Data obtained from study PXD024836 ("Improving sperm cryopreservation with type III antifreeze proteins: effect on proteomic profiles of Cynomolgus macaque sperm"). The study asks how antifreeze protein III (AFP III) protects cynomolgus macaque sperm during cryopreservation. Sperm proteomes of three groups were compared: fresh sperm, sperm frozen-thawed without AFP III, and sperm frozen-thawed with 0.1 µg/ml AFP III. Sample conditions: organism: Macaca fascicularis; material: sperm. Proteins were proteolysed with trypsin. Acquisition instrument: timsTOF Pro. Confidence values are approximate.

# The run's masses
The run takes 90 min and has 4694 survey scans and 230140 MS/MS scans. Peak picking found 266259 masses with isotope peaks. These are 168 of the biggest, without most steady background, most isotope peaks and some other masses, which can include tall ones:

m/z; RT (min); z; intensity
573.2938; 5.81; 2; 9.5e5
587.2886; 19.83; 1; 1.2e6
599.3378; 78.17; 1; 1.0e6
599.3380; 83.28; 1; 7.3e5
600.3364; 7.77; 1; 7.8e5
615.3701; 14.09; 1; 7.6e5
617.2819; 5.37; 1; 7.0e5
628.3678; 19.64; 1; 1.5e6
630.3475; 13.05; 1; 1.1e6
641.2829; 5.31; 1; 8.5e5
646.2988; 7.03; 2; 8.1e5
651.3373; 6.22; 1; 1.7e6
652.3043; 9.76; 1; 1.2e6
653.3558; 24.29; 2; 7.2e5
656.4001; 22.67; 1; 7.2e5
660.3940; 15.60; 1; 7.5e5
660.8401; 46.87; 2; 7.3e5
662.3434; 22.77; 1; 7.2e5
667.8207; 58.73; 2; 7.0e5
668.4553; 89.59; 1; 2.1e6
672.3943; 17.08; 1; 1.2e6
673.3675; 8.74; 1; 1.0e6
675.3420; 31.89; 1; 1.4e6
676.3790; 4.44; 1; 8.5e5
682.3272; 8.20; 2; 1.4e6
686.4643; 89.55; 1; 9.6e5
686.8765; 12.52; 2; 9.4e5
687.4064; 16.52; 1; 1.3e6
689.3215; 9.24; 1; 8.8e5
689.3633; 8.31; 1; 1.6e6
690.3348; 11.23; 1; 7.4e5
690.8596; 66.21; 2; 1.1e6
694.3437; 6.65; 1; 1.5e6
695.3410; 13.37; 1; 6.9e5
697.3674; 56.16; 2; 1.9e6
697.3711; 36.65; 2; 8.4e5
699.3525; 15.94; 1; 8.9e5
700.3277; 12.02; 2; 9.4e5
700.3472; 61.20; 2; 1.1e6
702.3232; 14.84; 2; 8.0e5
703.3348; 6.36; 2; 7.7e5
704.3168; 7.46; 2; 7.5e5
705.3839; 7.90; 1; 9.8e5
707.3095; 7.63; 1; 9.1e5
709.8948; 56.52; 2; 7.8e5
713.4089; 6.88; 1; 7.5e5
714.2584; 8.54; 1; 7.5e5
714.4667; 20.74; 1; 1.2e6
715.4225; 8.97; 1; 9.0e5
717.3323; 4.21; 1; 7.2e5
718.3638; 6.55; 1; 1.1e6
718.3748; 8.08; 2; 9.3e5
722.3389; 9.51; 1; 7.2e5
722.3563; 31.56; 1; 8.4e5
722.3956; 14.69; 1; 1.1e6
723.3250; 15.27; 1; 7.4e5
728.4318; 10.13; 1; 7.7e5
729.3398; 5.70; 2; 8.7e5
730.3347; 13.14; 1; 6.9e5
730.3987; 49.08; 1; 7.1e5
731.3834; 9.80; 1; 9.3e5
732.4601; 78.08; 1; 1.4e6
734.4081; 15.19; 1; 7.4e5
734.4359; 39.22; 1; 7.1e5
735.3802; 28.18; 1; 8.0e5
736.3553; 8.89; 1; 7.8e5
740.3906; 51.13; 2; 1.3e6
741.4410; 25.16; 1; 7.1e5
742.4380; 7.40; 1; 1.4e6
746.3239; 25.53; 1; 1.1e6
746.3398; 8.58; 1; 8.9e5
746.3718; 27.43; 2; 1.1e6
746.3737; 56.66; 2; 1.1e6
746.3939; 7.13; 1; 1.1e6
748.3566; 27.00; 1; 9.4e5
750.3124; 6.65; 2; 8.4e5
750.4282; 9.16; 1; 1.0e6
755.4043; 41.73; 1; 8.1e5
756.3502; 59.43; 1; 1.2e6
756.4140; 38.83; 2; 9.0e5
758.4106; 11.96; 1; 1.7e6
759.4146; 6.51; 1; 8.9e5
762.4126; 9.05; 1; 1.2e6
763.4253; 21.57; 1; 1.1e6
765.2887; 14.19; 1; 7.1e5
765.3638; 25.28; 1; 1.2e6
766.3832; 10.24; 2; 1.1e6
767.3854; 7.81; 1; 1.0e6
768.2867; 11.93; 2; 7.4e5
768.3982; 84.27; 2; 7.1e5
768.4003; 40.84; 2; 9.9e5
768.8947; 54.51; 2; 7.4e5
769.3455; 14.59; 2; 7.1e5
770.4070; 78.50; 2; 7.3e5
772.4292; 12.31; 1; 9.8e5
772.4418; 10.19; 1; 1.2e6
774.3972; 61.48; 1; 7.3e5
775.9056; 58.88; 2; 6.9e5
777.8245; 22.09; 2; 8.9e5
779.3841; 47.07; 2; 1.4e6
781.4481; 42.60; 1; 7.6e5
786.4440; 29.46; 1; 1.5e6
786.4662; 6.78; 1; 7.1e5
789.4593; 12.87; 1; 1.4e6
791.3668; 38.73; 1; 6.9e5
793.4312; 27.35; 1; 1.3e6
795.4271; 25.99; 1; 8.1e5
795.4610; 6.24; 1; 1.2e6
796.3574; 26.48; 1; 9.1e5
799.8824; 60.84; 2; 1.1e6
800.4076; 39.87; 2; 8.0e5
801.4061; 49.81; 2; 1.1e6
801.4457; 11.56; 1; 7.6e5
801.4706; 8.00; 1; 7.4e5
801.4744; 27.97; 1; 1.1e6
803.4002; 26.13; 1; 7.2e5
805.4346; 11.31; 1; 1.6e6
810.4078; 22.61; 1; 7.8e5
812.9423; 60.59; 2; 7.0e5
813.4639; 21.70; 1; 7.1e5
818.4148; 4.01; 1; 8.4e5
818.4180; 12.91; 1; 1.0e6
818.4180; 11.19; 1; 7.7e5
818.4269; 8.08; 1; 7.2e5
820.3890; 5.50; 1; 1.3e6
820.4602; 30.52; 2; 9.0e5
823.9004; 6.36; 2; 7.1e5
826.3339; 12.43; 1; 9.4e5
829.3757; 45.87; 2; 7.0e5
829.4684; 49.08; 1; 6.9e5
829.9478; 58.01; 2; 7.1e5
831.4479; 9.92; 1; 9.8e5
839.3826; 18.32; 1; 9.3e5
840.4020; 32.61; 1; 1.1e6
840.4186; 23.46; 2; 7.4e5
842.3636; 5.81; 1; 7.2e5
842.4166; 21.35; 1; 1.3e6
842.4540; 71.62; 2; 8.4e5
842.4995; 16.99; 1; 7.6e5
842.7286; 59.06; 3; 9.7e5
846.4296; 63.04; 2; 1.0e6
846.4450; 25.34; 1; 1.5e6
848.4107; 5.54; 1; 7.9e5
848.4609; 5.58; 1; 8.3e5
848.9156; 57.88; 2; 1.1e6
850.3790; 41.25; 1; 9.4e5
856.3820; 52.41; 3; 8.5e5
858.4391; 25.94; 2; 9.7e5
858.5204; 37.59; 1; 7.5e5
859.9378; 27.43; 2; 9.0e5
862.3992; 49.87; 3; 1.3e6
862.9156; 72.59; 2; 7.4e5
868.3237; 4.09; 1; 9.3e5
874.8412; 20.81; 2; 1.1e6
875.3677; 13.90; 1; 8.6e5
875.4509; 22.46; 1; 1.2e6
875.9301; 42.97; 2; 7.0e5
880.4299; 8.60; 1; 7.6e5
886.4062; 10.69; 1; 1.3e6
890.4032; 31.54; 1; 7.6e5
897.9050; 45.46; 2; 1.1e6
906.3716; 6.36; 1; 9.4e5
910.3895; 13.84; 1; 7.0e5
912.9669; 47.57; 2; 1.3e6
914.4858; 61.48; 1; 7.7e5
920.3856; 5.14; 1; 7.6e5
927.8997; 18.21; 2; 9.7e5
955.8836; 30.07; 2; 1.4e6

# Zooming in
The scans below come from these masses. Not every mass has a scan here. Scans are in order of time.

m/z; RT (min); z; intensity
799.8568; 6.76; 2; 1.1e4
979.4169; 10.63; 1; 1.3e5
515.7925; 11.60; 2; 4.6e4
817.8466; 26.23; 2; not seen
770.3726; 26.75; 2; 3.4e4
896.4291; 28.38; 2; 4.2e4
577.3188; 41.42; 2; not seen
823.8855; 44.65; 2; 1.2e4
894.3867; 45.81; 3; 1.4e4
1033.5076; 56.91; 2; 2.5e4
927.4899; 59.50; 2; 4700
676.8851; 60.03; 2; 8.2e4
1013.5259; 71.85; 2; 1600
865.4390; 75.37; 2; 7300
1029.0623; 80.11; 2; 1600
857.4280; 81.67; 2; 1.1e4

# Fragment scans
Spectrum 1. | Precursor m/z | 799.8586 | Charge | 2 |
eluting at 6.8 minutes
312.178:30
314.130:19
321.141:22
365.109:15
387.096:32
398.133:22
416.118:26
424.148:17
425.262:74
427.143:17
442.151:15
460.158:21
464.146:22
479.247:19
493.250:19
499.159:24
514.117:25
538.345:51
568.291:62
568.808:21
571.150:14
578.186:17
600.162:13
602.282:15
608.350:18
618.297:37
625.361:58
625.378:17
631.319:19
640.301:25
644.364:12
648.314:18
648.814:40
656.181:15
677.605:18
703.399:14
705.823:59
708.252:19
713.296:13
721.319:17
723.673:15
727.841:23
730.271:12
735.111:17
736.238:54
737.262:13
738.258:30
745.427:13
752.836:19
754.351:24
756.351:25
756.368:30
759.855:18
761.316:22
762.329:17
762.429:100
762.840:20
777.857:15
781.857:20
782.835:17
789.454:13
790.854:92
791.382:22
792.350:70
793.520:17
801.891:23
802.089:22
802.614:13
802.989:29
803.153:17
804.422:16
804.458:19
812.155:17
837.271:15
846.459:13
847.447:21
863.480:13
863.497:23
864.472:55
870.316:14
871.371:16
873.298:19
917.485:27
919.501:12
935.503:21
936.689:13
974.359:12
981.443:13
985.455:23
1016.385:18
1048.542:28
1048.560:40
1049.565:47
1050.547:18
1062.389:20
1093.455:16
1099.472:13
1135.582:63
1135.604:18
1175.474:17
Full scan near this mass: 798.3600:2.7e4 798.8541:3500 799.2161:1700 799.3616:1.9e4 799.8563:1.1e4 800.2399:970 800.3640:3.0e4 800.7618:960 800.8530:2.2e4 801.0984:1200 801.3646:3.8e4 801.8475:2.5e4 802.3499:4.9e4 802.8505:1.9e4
Peptide candidates:
  STDC[+57.0215]SNATHSLLHR, probability 99%
Peak labels: 762.429 (y(6)), 790.854 (p-H2O^2), 425.262 (y(3)), 568.291 (y(10)^2), 705.823 (y(12)^2), 538.345 (y(4)), 1049.565 (y(9)+i), 1048.560 (y(9)), 312.178 (y(2)), 917.485 (y(8)-NH3), 756.351 (y(13)^2), 464.146 (b(4)), 648.314 (y(11)^2), 1135.604 (y(10)), 608.350 (y(5)-NH3), 625.378 (y(5)), 846.459 (y(7)-NH3), 863.480 (y(7)), 974.359 (b(9))

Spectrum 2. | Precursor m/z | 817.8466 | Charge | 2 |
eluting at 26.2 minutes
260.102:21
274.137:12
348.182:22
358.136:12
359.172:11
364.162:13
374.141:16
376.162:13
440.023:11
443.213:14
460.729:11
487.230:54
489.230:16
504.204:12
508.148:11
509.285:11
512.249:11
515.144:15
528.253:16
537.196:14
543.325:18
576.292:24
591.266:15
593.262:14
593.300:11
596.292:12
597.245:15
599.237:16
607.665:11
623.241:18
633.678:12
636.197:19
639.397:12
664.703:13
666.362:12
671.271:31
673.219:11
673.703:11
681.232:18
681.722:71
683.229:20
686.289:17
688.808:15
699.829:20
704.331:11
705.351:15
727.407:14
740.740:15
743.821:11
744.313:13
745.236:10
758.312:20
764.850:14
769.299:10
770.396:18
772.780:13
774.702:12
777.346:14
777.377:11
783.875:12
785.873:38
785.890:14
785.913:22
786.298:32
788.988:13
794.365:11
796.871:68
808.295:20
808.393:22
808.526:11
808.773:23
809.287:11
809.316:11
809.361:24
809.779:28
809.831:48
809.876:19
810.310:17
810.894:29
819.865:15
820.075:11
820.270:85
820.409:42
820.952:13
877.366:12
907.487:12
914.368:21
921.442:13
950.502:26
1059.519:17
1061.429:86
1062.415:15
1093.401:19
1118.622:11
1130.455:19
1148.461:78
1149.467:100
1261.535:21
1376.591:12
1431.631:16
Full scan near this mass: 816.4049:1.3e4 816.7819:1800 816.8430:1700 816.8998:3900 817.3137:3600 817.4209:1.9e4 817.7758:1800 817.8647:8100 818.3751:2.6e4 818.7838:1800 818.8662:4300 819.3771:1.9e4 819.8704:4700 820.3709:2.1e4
Peptide candidates:
  MQNLSFQDC[+57.0215]YSNK, probability 99%
Peak labels: 1149.467 (y(9)+i), 1061.429 (y(8)), 1148.461 (y(9)), 487.230 (b(4)), 786.298 (y(6)), 671.271 (y(5)), 348.182 (y(3)), 914.368 (y(7)), 1261.535 (y(10)), 260.102 (b(2)), 1130.455 (y(9)-H2O), 374.141 (b(3)), 809.316 (p-NH3^2), 743.821 (y(12)-NH3^2)

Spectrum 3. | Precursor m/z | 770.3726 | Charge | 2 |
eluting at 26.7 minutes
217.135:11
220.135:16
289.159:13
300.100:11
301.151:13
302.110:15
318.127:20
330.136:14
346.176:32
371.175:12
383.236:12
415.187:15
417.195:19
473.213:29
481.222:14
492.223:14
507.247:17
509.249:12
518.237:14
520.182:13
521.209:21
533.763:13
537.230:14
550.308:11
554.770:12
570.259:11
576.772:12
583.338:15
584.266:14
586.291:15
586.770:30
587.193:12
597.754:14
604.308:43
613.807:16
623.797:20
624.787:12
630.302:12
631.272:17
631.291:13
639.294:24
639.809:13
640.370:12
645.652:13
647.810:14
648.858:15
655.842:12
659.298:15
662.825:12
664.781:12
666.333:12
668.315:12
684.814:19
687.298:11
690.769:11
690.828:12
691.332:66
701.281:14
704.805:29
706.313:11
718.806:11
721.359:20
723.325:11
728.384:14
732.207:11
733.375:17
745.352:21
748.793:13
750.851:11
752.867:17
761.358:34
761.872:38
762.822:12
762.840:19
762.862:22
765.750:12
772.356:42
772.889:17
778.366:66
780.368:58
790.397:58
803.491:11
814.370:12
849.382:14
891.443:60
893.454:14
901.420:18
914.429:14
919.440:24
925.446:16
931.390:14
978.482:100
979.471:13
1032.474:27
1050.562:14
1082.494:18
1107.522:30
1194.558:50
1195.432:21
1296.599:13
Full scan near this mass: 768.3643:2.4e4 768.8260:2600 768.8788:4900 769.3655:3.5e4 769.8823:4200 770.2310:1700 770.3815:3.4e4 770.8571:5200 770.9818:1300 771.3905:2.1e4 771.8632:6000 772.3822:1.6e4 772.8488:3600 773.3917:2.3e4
Peptide candidates:
  IMTSESLSSPSC[+57.0215]LK, probability 90%
Peak labels: 978.482 (y(9)), 778.366 (y(7)), 691.332 (y(6)), 891.443 (y(8)), 1194.558 (y(11)), 604.308 (y(5)), 761.358 (p-H2O^2), 346.176 (b(3)), 1107.522 (y(10)), 639.294 (y(12)-H2O^2), 318.127 (int TSE), 417.195 (int SESL), 507.247 (y(4)), 631.272 (b(6)-H2O), 586.291 (y(5)-H2O), 849.382 (b(8)), 481.222 (y(9)-NH3^2), 217.135 (a(2))
Probable second peptide in the scan: ITEIYEGTSEIQR/2 at m/z 769.88, with 733.375 (y(6)), 790.397 (y(7)), 919.440 (y(8)), 1082.494 (y(9))

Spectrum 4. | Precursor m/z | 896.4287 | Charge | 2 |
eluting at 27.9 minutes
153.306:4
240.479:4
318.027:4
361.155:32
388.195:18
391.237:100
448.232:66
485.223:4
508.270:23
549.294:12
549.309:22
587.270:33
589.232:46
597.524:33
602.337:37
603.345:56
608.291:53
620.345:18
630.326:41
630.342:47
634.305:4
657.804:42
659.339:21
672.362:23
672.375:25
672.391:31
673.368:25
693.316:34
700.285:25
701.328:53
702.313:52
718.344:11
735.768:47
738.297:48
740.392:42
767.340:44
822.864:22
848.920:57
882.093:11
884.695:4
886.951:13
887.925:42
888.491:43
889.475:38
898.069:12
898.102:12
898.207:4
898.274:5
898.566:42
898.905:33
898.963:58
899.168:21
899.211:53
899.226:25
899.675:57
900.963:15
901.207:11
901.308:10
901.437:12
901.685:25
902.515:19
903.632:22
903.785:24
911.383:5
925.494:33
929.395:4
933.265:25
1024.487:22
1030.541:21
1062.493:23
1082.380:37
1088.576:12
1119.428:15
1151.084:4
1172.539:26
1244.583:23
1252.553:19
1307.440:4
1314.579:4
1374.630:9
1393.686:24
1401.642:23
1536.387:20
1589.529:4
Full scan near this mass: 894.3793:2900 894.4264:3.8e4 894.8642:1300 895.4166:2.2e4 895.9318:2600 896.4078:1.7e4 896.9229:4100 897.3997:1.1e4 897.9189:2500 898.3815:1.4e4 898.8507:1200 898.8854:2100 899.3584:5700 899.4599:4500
Peptide candidates:
  SC[+57.0215]ILRPGGSEDASAMLK, probability 90%
Peak labels: 391.237 (y(3)), 701.328 (b(14)^2), 630.342 (b(5)), 887.925 (p-NH3^2), 602.337 (y(6)-H2O), 361.155 (b(3)), 1172.539 (b(11)), 1401.642 (b(14)), 549.309 (y(5)), 620.345 (y(6)), 718.344 (y(7)-NH3)

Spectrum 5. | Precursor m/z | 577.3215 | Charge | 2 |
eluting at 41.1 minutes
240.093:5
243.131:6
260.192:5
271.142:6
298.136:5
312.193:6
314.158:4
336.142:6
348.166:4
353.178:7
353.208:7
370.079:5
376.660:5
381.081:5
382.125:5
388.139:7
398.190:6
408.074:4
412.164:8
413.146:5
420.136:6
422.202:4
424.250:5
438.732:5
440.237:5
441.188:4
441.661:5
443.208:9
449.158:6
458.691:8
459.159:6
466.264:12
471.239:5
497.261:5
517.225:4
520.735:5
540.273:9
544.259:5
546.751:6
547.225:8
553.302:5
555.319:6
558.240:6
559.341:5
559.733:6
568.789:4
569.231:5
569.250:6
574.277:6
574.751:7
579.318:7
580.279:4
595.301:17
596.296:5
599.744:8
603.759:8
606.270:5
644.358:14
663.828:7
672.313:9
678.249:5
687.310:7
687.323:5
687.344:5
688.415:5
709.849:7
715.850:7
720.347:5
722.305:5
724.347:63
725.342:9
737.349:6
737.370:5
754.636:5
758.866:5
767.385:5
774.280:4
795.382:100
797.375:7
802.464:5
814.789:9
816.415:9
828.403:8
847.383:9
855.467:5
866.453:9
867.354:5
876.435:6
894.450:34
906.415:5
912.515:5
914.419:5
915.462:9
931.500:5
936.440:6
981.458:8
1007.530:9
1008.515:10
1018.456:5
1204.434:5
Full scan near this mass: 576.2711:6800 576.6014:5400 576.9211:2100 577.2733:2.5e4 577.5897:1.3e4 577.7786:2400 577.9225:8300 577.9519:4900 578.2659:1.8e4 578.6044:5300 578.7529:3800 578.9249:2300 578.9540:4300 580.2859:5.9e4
Peptide candidates: unidentified

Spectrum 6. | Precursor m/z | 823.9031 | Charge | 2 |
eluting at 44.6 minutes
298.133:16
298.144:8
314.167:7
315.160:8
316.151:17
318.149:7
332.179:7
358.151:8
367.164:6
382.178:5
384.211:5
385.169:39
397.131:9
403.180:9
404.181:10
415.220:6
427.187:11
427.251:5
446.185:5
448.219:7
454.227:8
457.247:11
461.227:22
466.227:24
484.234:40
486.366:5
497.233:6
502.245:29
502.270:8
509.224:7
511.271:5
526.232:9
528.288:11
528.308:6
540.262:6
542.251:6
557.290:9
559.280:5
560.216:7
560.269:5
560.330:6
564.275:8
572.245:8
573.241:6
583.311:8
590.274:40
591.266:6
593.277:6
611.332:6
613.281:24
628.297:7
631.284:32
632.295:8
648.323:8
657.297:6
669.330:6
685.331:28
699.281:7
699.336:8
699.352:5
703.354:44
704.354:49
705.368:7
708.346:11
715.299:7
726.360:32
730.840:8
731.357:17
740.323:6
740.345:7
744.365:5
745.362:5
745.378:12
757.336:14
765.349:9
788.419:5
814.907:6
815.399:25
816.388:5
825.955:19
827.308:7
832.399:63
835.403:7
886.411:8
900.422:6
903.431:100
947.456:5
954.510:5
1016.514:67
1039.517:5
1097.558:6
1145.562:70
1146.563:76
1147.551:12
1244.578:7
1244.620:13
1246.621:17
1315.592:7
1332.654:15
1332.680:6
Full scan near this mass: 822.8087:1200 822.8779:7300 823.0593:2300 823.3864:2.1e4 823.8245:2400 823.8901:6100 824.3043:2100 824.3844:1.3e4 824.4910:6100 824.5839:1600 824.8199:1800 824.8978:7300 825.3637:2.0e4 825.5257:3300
Peptide candidates:
  SVESVELAQ[+0.9840]LEENAK, probability 99%
Peak labels: 903.431 (y(8)), 1146.563 (y(10)+i), 1145.562 (y(10)), 1016.514 (y(9)), 832.399 (y(7)), 703.354 (y(6)), 590.274 (y(5)), 484.234 (b(5)-H2O), 385.169 (b(4)-H2O), 631.284 (b(6)), 726.360 (b(7)-H2O), 502.245 (b(5)), 685.331 (y(6)-H2O), 815.399 (b(8)), 613.281 (b(6)-H2O), 461.227 (y(4)), 316.151 (b(3)), 1244.620 (y(11)), 403.180 (b(4)), 886.411 (y(8)-NH3), 730.840 (y(13)^2), 298.144 (b(3)-H2O), 315.160 (y(3)-NH3), 564.275 (y(10)-H2O^2), 1315.592 (b(12)), 314.167 (int ELA), 814.907 (p-H2O^2), 573.241 (y(5)-NH3), 1039.517 (b(10)-H2O), 427.251 (int LAQ[+0.9840]L), 744.365 (b(7))

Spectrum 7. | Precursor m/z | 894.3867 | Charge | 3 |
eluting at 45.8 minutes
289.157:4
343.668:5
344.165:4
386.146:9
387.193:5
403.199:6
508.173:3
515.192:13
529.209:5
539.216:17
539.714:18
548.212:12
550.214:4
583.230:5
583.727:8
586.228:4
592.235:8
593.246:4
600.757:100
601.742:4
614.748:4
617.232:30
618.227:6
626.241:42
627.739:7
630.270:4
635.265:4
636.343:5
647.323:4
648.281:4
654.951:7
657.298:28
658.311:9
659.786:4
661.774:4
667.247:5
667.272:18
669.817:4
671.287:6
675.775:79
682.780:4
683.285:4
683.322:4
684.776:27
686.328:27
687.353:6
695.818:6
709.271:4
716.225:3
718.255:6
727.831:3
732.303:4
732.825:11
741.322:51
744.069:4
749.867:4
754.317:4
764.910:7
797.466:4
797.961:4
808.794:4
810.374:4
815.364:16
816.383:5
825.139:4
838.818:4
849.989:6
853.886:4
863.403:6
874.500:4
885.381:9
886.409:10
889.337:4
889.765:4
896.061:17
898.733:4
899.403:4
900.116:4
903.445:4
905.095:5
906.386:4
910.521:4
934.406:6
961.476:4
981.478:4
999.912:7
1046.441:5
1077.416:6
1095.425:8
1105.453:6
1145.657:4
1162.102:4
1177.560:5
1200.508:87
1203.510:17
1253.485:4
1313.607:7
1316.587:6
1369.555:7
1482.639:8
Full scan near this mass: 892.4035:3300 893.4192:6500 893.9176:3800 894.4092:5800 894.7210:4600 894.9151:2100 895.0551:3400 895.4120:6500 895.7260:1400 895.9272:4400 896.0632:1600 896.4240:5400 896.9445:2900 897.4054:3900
Peptide candidates:
  RDPC[+57.0215]GC[+57.0215]YSVSSVLPGC[+57.0215]AEPWNNR, probability 99%
Peak labels: 600.757 (y(10)^2), 1200.508 (y(10)), 675.775 (b(12)-H2O^2), 741.322 (b(13)^2), 626.241 (b(11)-H2O^2), 657.298 (y(11)^2), 684.776 (b(12)^2), 686.328 (y(5)), 539.714 (b(9)-H2O^2+i), 539.216 (b(9)-H2O^2), 815.364 (y(6)), 548.212 (b(9)^2), 886.409 (y(7)), 386.146 (int PGC[+57.0215]A), 592.235 (y(10)-NH3^2), 1482.639 (y(13)-NH3), 1095.425 (b(9)), 583.727 (b(10)-NH3^2+i), 1313.607 (y(11)), 403.199 (y(3)), 1077.416 (b(9)-H2O), 1046.441 (y(8)), 583.230 (b(10)-NH3^2), 343.668 (y(5)^2), 529.209 (b(4)), 648.281 (y(11)-H2O^2), 732.303 (b(13)-H2O^2), 289.157 (y(2)), 586.228 (b(5))

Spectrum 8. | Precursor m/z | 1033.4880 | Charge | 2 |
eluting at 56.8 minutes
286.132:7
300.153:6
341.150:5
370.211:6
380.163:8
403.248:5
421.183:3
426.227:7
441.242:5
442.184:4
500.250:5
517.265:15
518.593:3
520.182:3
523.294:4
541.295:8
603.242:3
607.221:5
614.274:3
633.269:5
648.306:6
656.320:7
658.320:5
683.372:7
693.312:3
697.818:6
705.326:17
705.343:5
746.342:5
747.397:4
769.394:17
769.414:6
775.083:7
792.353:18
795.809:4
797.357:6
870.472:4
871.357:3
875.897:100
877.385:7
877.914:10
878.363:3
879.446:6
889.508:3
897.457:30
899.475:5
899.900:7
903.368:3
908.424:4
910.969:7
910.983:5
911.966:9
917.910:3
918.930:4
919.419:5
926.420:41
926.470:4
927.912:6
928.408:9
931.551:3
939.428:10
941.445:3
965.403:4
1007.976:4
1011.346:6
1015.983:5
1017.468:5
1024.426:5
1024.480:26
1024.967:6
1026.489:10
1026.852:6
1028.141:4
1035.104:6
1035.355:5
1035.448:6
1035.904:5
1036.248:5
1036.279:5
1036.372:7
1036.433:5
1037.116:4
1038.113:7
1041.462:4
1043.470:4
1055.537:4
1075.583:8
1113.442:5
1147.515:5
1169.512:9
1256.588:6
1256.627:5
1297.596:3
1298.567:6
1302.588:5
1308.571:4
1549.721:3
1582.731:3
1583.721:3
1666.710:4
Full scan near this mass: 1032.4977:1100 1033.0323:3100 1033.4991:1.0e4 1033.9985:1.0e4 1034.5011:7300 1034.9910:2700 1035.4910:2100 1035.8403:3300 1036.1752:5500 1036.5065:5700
Peptide candidates:
  TLTPAGDLQETFSGMDQVR, probability 99%
Peak labels: 875.897 (y(16)^2), 926.420 (y(17)^2), 897.457 (b(9)), 1024.480 (p-H2O^2), 792.353 (y(7)), 517.265 (y(4)), 1026.489 (b(10)), 939.428 (y(8)), 1169.512 (y(10)), 541.295 (b(6)), 656.320 (b(7)), 1024.967 (p-NH3^2), 879.446 (b(9)-H2O), 648.306 (y(5)), 769.414 (b(8)), 705.343 (y(6)), 500.250 (y(4)-NH3), 1256.627 (b(12)-H2O), 523.294 (b(6)-H2O), 1583.721 (y(14)+i), 1549.721 (b(15)), 917.910 (y(17)-NH3^2), 1582.731 (y(14)), 1297.596 (y(11))

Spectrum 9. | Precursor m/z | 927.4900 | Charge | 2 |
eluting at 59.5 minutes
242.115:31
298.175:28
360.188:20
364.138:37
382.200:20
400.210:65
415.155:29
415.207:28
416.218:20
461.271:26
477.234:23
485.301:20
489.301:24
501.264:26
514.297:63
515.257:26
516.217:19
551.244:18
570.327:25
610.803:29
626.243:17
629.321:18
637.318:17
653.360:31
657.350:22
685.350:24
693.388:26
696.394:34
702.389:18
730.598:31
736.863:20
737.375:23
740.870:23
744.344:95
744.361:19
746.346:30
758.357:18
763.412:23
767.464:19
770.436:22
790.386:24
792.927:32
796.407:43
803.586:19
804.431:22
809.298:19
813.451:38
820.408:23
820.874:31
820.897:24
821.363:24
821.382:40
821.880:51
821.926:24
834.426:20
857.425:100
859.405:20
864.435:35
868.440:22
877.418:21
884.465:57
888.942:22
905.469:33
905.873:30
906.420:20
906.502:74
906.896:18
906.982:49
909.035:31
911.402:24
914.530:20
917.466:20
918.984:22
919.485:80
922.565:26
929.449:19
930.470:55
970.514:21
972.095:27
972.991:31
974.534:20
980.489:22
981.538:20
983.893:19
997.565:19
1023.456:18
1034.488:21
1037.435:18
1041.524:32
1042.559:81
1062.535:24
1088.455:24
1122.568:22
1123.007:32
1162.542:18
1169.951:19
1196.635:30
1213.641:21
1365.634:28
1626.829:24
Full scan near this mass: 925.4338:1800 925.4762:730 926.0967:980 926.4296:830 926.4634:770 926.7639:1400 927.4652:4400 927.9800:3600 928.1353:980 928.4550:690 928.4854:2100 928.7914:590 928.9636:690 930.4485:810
Peptide candidates:
  NITALEK[+43.0058]AILDQEGPAK, probability 35%
Peak labels: 857.425 (y(8)), 796.407 (b(7)-NH3), 813.451 (b(7)), 298.175 (y(3)-NH3), 501.264 (y(5)), 763.412 (y(14)^2), 918.984 (p-NH3^2), 970.514 (y(9)), 997.565 (b(9)), 744.361 (y(7)), 629.321 (y(6))

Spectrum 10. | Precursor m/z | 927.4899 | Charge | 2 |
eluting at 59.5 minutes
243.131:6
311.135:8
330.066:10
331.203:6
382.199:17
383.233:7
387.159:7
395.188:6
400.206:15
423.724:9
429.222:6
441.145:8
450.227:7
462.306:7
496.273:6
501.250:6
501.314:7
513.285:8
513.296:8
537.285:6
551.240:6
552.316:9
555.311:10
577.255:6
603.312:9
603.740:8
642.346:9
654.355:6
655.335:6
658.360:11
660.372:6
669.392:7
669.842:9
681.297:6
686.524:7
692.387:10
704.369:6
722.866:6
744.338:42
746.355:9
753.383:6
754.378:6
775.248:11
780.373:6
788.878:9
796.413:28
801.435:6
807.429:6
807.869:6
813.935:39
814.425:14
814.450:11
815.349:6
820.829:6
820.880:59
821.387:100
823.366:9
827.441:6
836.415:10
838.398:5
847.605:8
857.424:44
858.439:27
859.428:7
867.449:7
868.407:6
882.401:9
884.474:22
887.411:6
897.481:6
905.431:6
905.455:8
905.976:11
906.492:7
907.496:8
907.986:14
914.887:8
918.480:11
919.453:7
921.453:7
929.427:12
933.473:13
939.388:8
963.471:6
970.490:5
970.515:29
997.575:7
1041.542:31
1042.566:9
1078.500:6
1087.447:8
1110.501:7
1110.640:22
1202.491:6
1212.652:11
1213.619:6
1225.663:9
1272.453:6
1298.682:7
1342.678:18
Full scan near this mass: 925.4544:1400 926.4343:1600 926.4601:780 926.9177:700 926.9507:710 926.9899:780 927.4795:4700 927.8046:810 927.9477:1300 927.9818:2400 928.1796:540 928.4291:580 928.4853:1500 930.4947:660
Peptide candidates:
  NITALEK[+43.0058]AILDQEGPAK, probability 90%
Peak labels: 857.424 (y(8)), 744.338 (y(7)), 813.935 (y(15)^2), 1041.542 (y(10)), 970.515 (y(9)), 796.413 (b(7)-NH3), 1110.640 (b(10)), 884.474 (b(8)), 382.199 (b(4)-H2O), 1212.652 (y(11)), 918.480 (p-H2O^2), 642.346 (b(6)), 1225.663 (b(11)), 513.296 (b(5)), 867.449 (b(8)-NH3), 997.575 (b(9)), 429.222 (y(8)^2), 496.273 (b(5)-NH3)

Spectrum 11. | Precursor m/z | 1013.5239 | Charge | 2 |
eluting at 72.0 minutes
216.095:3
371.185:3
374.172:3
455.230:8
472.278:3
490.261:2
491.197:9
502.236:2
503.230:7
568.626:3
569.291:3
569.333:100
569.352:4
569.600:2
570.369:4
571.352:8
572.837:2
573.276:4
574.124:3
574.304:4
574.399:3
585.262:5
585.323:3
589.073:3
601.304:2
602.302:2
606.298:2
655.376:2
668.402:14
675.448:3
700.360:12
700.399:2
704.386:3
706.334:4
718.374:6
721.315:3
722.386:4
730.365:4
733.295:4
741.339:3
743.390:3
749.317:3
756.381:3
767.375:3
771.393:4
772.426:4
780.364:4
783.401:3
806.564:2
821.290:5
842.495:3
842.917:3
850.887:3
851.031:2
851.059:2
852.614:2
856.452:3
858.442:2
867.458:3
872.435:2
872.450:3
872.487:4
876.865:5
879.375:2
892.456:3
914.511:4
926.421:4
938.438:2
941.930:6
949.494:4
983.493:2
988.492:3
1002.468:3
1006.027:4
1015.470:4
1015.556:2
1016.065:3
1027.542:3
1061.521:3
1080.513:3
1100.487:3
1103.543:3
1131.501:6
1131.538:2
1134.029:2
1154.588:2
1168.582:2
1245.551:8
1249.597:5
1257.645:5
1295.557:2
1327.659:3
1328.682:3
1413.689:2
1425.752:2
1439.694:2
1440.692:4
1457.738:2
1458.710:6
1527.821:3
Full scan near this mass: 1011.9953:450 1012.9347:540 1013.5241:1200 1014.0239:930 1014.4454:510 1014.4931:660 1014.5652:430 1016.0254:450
Peptide candidates:
  MLEQVVATEEDLVPPSLR, probability 99%
Peak labels: 569.333 (y(5)), 668.402 (y(6)), 700.360 (b(6)), 1245.551 (b(11)), 1440.692 (b(13)-NH3), 771.393 (b(7)), 374.172 (b(3)), 472.278 (y(4)), 872.450 (b(8)), 569.291 (y(10)-NH3^2), 704.386 (y(13)-H2O^2), 983.493 (b(9)-H2O), 1154.588 (y(10)), 601.304 (b(5)), 502.236 (b(4)), 1457.738 (b(13)), 1425.752 (y(13)), 1439.694 (b(13)-H2O)

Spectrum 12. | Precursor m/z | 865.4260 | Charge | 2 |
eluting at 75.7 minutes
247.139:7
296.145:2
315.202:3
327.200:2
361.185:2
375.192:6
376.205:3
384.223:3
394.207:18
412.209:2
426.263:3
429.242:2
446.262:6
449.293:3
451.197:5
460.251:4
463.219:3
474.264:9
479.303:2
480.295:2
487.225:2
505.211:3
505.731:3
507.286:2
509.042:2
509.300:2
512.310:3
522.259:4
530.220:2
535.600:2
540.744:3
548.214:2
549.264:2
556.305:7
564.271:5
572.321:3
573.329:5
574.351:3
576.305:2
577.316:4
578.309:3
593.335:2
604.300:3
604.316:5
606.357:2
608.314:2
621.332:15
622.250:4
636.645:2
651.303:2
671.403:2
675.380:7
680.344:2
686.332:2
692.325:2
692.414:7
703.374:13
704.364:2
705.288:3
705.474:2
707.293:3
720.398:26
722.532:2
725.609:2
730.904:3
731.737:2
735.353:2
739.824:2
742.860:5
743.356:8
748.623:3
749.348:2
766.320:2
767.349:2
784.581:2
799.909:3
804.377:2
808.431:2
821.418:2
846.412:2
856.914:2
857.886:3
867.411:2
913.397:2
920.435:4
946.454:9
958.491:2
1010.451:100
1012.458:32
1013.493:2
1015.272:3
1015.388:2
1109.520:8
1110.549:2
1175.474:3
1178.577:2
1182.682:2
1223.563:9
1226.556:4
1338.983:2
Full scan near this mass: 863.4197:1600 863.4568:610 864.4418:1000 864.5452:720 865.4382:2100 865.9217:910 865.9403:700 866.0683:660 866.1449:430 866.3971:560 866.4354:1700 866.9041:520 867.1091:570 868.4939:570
Peptide candidates:
  VFFLNVPFDSIM[+15.9949]ER, probability 99%
Peak labels: 1010.451 (y(8)), 720.398 (b(6)), 394.207 (b(3)), 621.332 (b(5)), 703.374 (b(6)-NH3), 946.454 (y(8)-CH4SO), 1223.563 (y(10)), 474.264 (int FLNV), 1109.520 (y(9)), 247.139 (b(2)), 451.197 (y(3)), 604.316 (b(5)-NH3), 564.271 (y(4)), 505.731 (y(8)^2), 376.205 (b(3)-H2O), 327.200 (int LNV), 507.286 (b(4)), 593.335 (a(5)), 913.397 (y(7)), 651.303 (y(5)), 766.320 (y(6)), 856.914 (p-NH3^2)

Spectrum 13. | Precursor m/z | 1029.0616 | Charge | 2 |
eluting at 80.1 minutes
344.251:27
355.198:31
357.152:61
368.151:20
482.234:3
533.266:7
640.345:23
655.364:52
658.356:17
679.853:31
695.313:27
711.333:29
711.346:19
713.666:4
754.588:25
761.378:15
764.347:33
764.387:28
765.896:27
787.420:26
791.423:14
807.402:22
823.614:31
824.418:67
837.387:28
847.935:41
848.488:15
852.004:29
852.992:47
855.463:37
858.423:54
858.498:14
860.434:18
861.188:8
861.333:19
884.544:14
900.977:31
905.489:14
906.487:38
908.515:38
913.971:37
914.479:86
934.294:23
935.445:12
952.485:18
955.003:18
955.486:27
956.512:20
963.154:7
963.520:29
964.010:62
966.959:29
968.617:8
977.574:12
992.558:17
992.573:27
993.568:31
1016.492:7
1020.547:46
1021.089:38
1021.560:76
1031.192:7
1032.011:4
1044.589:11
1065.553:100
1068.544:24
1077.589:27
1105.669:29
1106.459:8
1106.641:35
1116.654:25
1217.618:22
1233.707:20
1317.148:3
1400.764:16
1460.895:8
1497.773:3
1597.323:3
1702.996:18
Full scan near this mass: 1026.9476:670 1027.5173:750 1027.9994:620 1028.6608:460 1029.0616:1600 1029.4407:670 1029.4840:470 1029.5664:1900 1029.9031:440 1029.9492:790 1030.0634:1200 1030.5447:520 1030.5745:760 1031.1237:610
Peptide candidates:
  NQNPGSLLQLPHTEALLVL, probability 75%
Peak labels: 1065.553 (b(10)), 824.418 (b(8)), 357.152 (b(3)), 1020.547 (p-NH3^2), 913.971 (b(17)^2), 355.198 (int PGSL), 993.568 (y(9)+i), 963.520 (b(18)^2), 1105.669 (y(10)), 992.573 (y(9)), 344.251 (y(3)), 807.402 (b(8)-NH3), 368.151 (int HTE), 1233.707 (y(11)), 711.346 (b(7)), 952.485 (b(9)), 955.003 (b(18)-NH3^2), 905.489 (b(17)-NH3^2), 935.445 (b(9)-NH3)

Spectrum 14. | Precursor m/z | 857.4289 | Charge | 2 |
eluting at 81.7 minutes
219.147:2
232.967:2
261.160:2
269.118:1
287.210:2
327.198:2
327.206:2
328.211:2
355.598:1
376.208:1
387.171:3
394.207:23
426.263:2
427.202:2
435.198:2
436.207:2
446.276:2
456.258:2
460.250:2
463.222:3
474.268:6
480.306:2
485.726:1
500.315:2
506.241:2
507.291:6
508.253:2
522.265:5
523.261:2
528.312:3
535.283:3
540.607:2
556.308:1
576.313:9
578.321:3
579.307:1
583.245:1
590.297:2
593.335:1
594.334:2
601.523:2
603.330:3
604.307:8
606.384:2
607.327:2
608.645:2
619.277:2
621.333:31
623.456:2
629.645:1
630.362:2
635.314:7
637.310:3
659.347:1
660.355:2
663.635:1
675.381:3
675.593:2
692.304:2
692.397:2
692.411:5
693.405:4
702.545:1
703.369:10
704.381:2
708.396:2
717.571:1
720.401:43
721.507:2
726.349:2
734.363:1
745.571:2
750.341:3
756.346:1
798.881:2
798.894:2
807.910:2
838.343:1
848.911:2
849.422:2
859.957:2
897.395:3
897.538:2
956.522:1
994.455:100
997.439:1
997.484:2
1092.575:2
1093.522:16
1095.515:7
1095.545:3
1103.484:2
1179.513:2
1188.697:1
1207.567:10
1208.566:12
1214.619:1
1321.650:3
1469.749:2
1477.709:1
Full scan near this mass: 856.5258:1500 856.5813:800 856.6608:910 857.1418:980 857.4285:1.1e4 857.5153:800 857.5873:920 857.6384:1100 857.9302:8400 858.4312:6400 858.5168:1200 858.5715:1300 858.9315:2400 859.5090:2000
Against scan 12, the neutral mass is about 15.99 Da lighter. The peaks in common include scan 12's b(3), b(4), b(5) and b(6). Moved by the same mass: scan 12's y(3) to 435.198, y(5) to 635.314, y(6) to 750.341, y(8) to 994.455, y(9) to 1093.522.
Peptide candidates:
  VFFLNVPFDSIMER, probability 99%
Peak labels: 994.455 (y(8)), 720.401 (b(6)), 621.333 (b(5)), 394.207 (b(3)), 1093.522 (y(9)), 1208.566 (y(10)+i), 703.369 (b(6)-NH3), 1207.567 (y(10)), 604.307 (b(5)-NH3), 635.314 (y(5)), 474.268 (int FLNV), 507.291 (b(4)), 692.411 (a(6)), 522.265 (int FFLN), 750.341 (y(6)), 798.894 (y(13)-H2O^2), 848.911 (p-NH3^2), 435.198 (y(3)), 219.147 (a(2)), 327.198 (int LNV), 593.335 (a(5)), 734.363 (y(12)^2)

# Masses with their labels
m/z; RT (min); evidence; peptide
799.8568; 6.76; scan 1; STDC[+57.0215]SNATHSLLHR
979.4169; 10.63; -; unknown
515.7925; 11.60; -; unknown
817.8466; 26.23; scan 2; MQNLSFQDC[+57.0215]YSNK
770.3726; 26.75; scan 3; IMTSESLSSPSC[+57.0215]LK
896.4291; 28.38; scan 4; SC[+57.0215]ILRPGGSEDASAMLK
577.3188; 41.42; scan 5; unknown
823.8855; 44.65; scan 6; SVESVELAQ[+0.9840]LEENAK
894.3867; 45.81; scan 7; RDPC[+57.0215]GC[+57.0215]YSVSSVLPGC[+57.0215]AEPWNNR
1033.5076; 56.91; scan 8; TLTPAGDLQETFSGMDQVR
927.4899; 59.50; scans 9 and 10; NITALEK[+43.0058]AILDQEGPAK
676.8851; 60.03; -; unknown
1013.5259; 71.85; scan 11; MLEQVVATEEDLVPPSLR
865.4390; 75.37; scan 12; VFFLNVPFDSIM[+15.9949]ER
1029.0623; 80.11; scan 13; NQNPGSLLQLPHTEALLVL (uncertain)
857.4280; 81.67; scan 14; VFFLNVPFDSIMER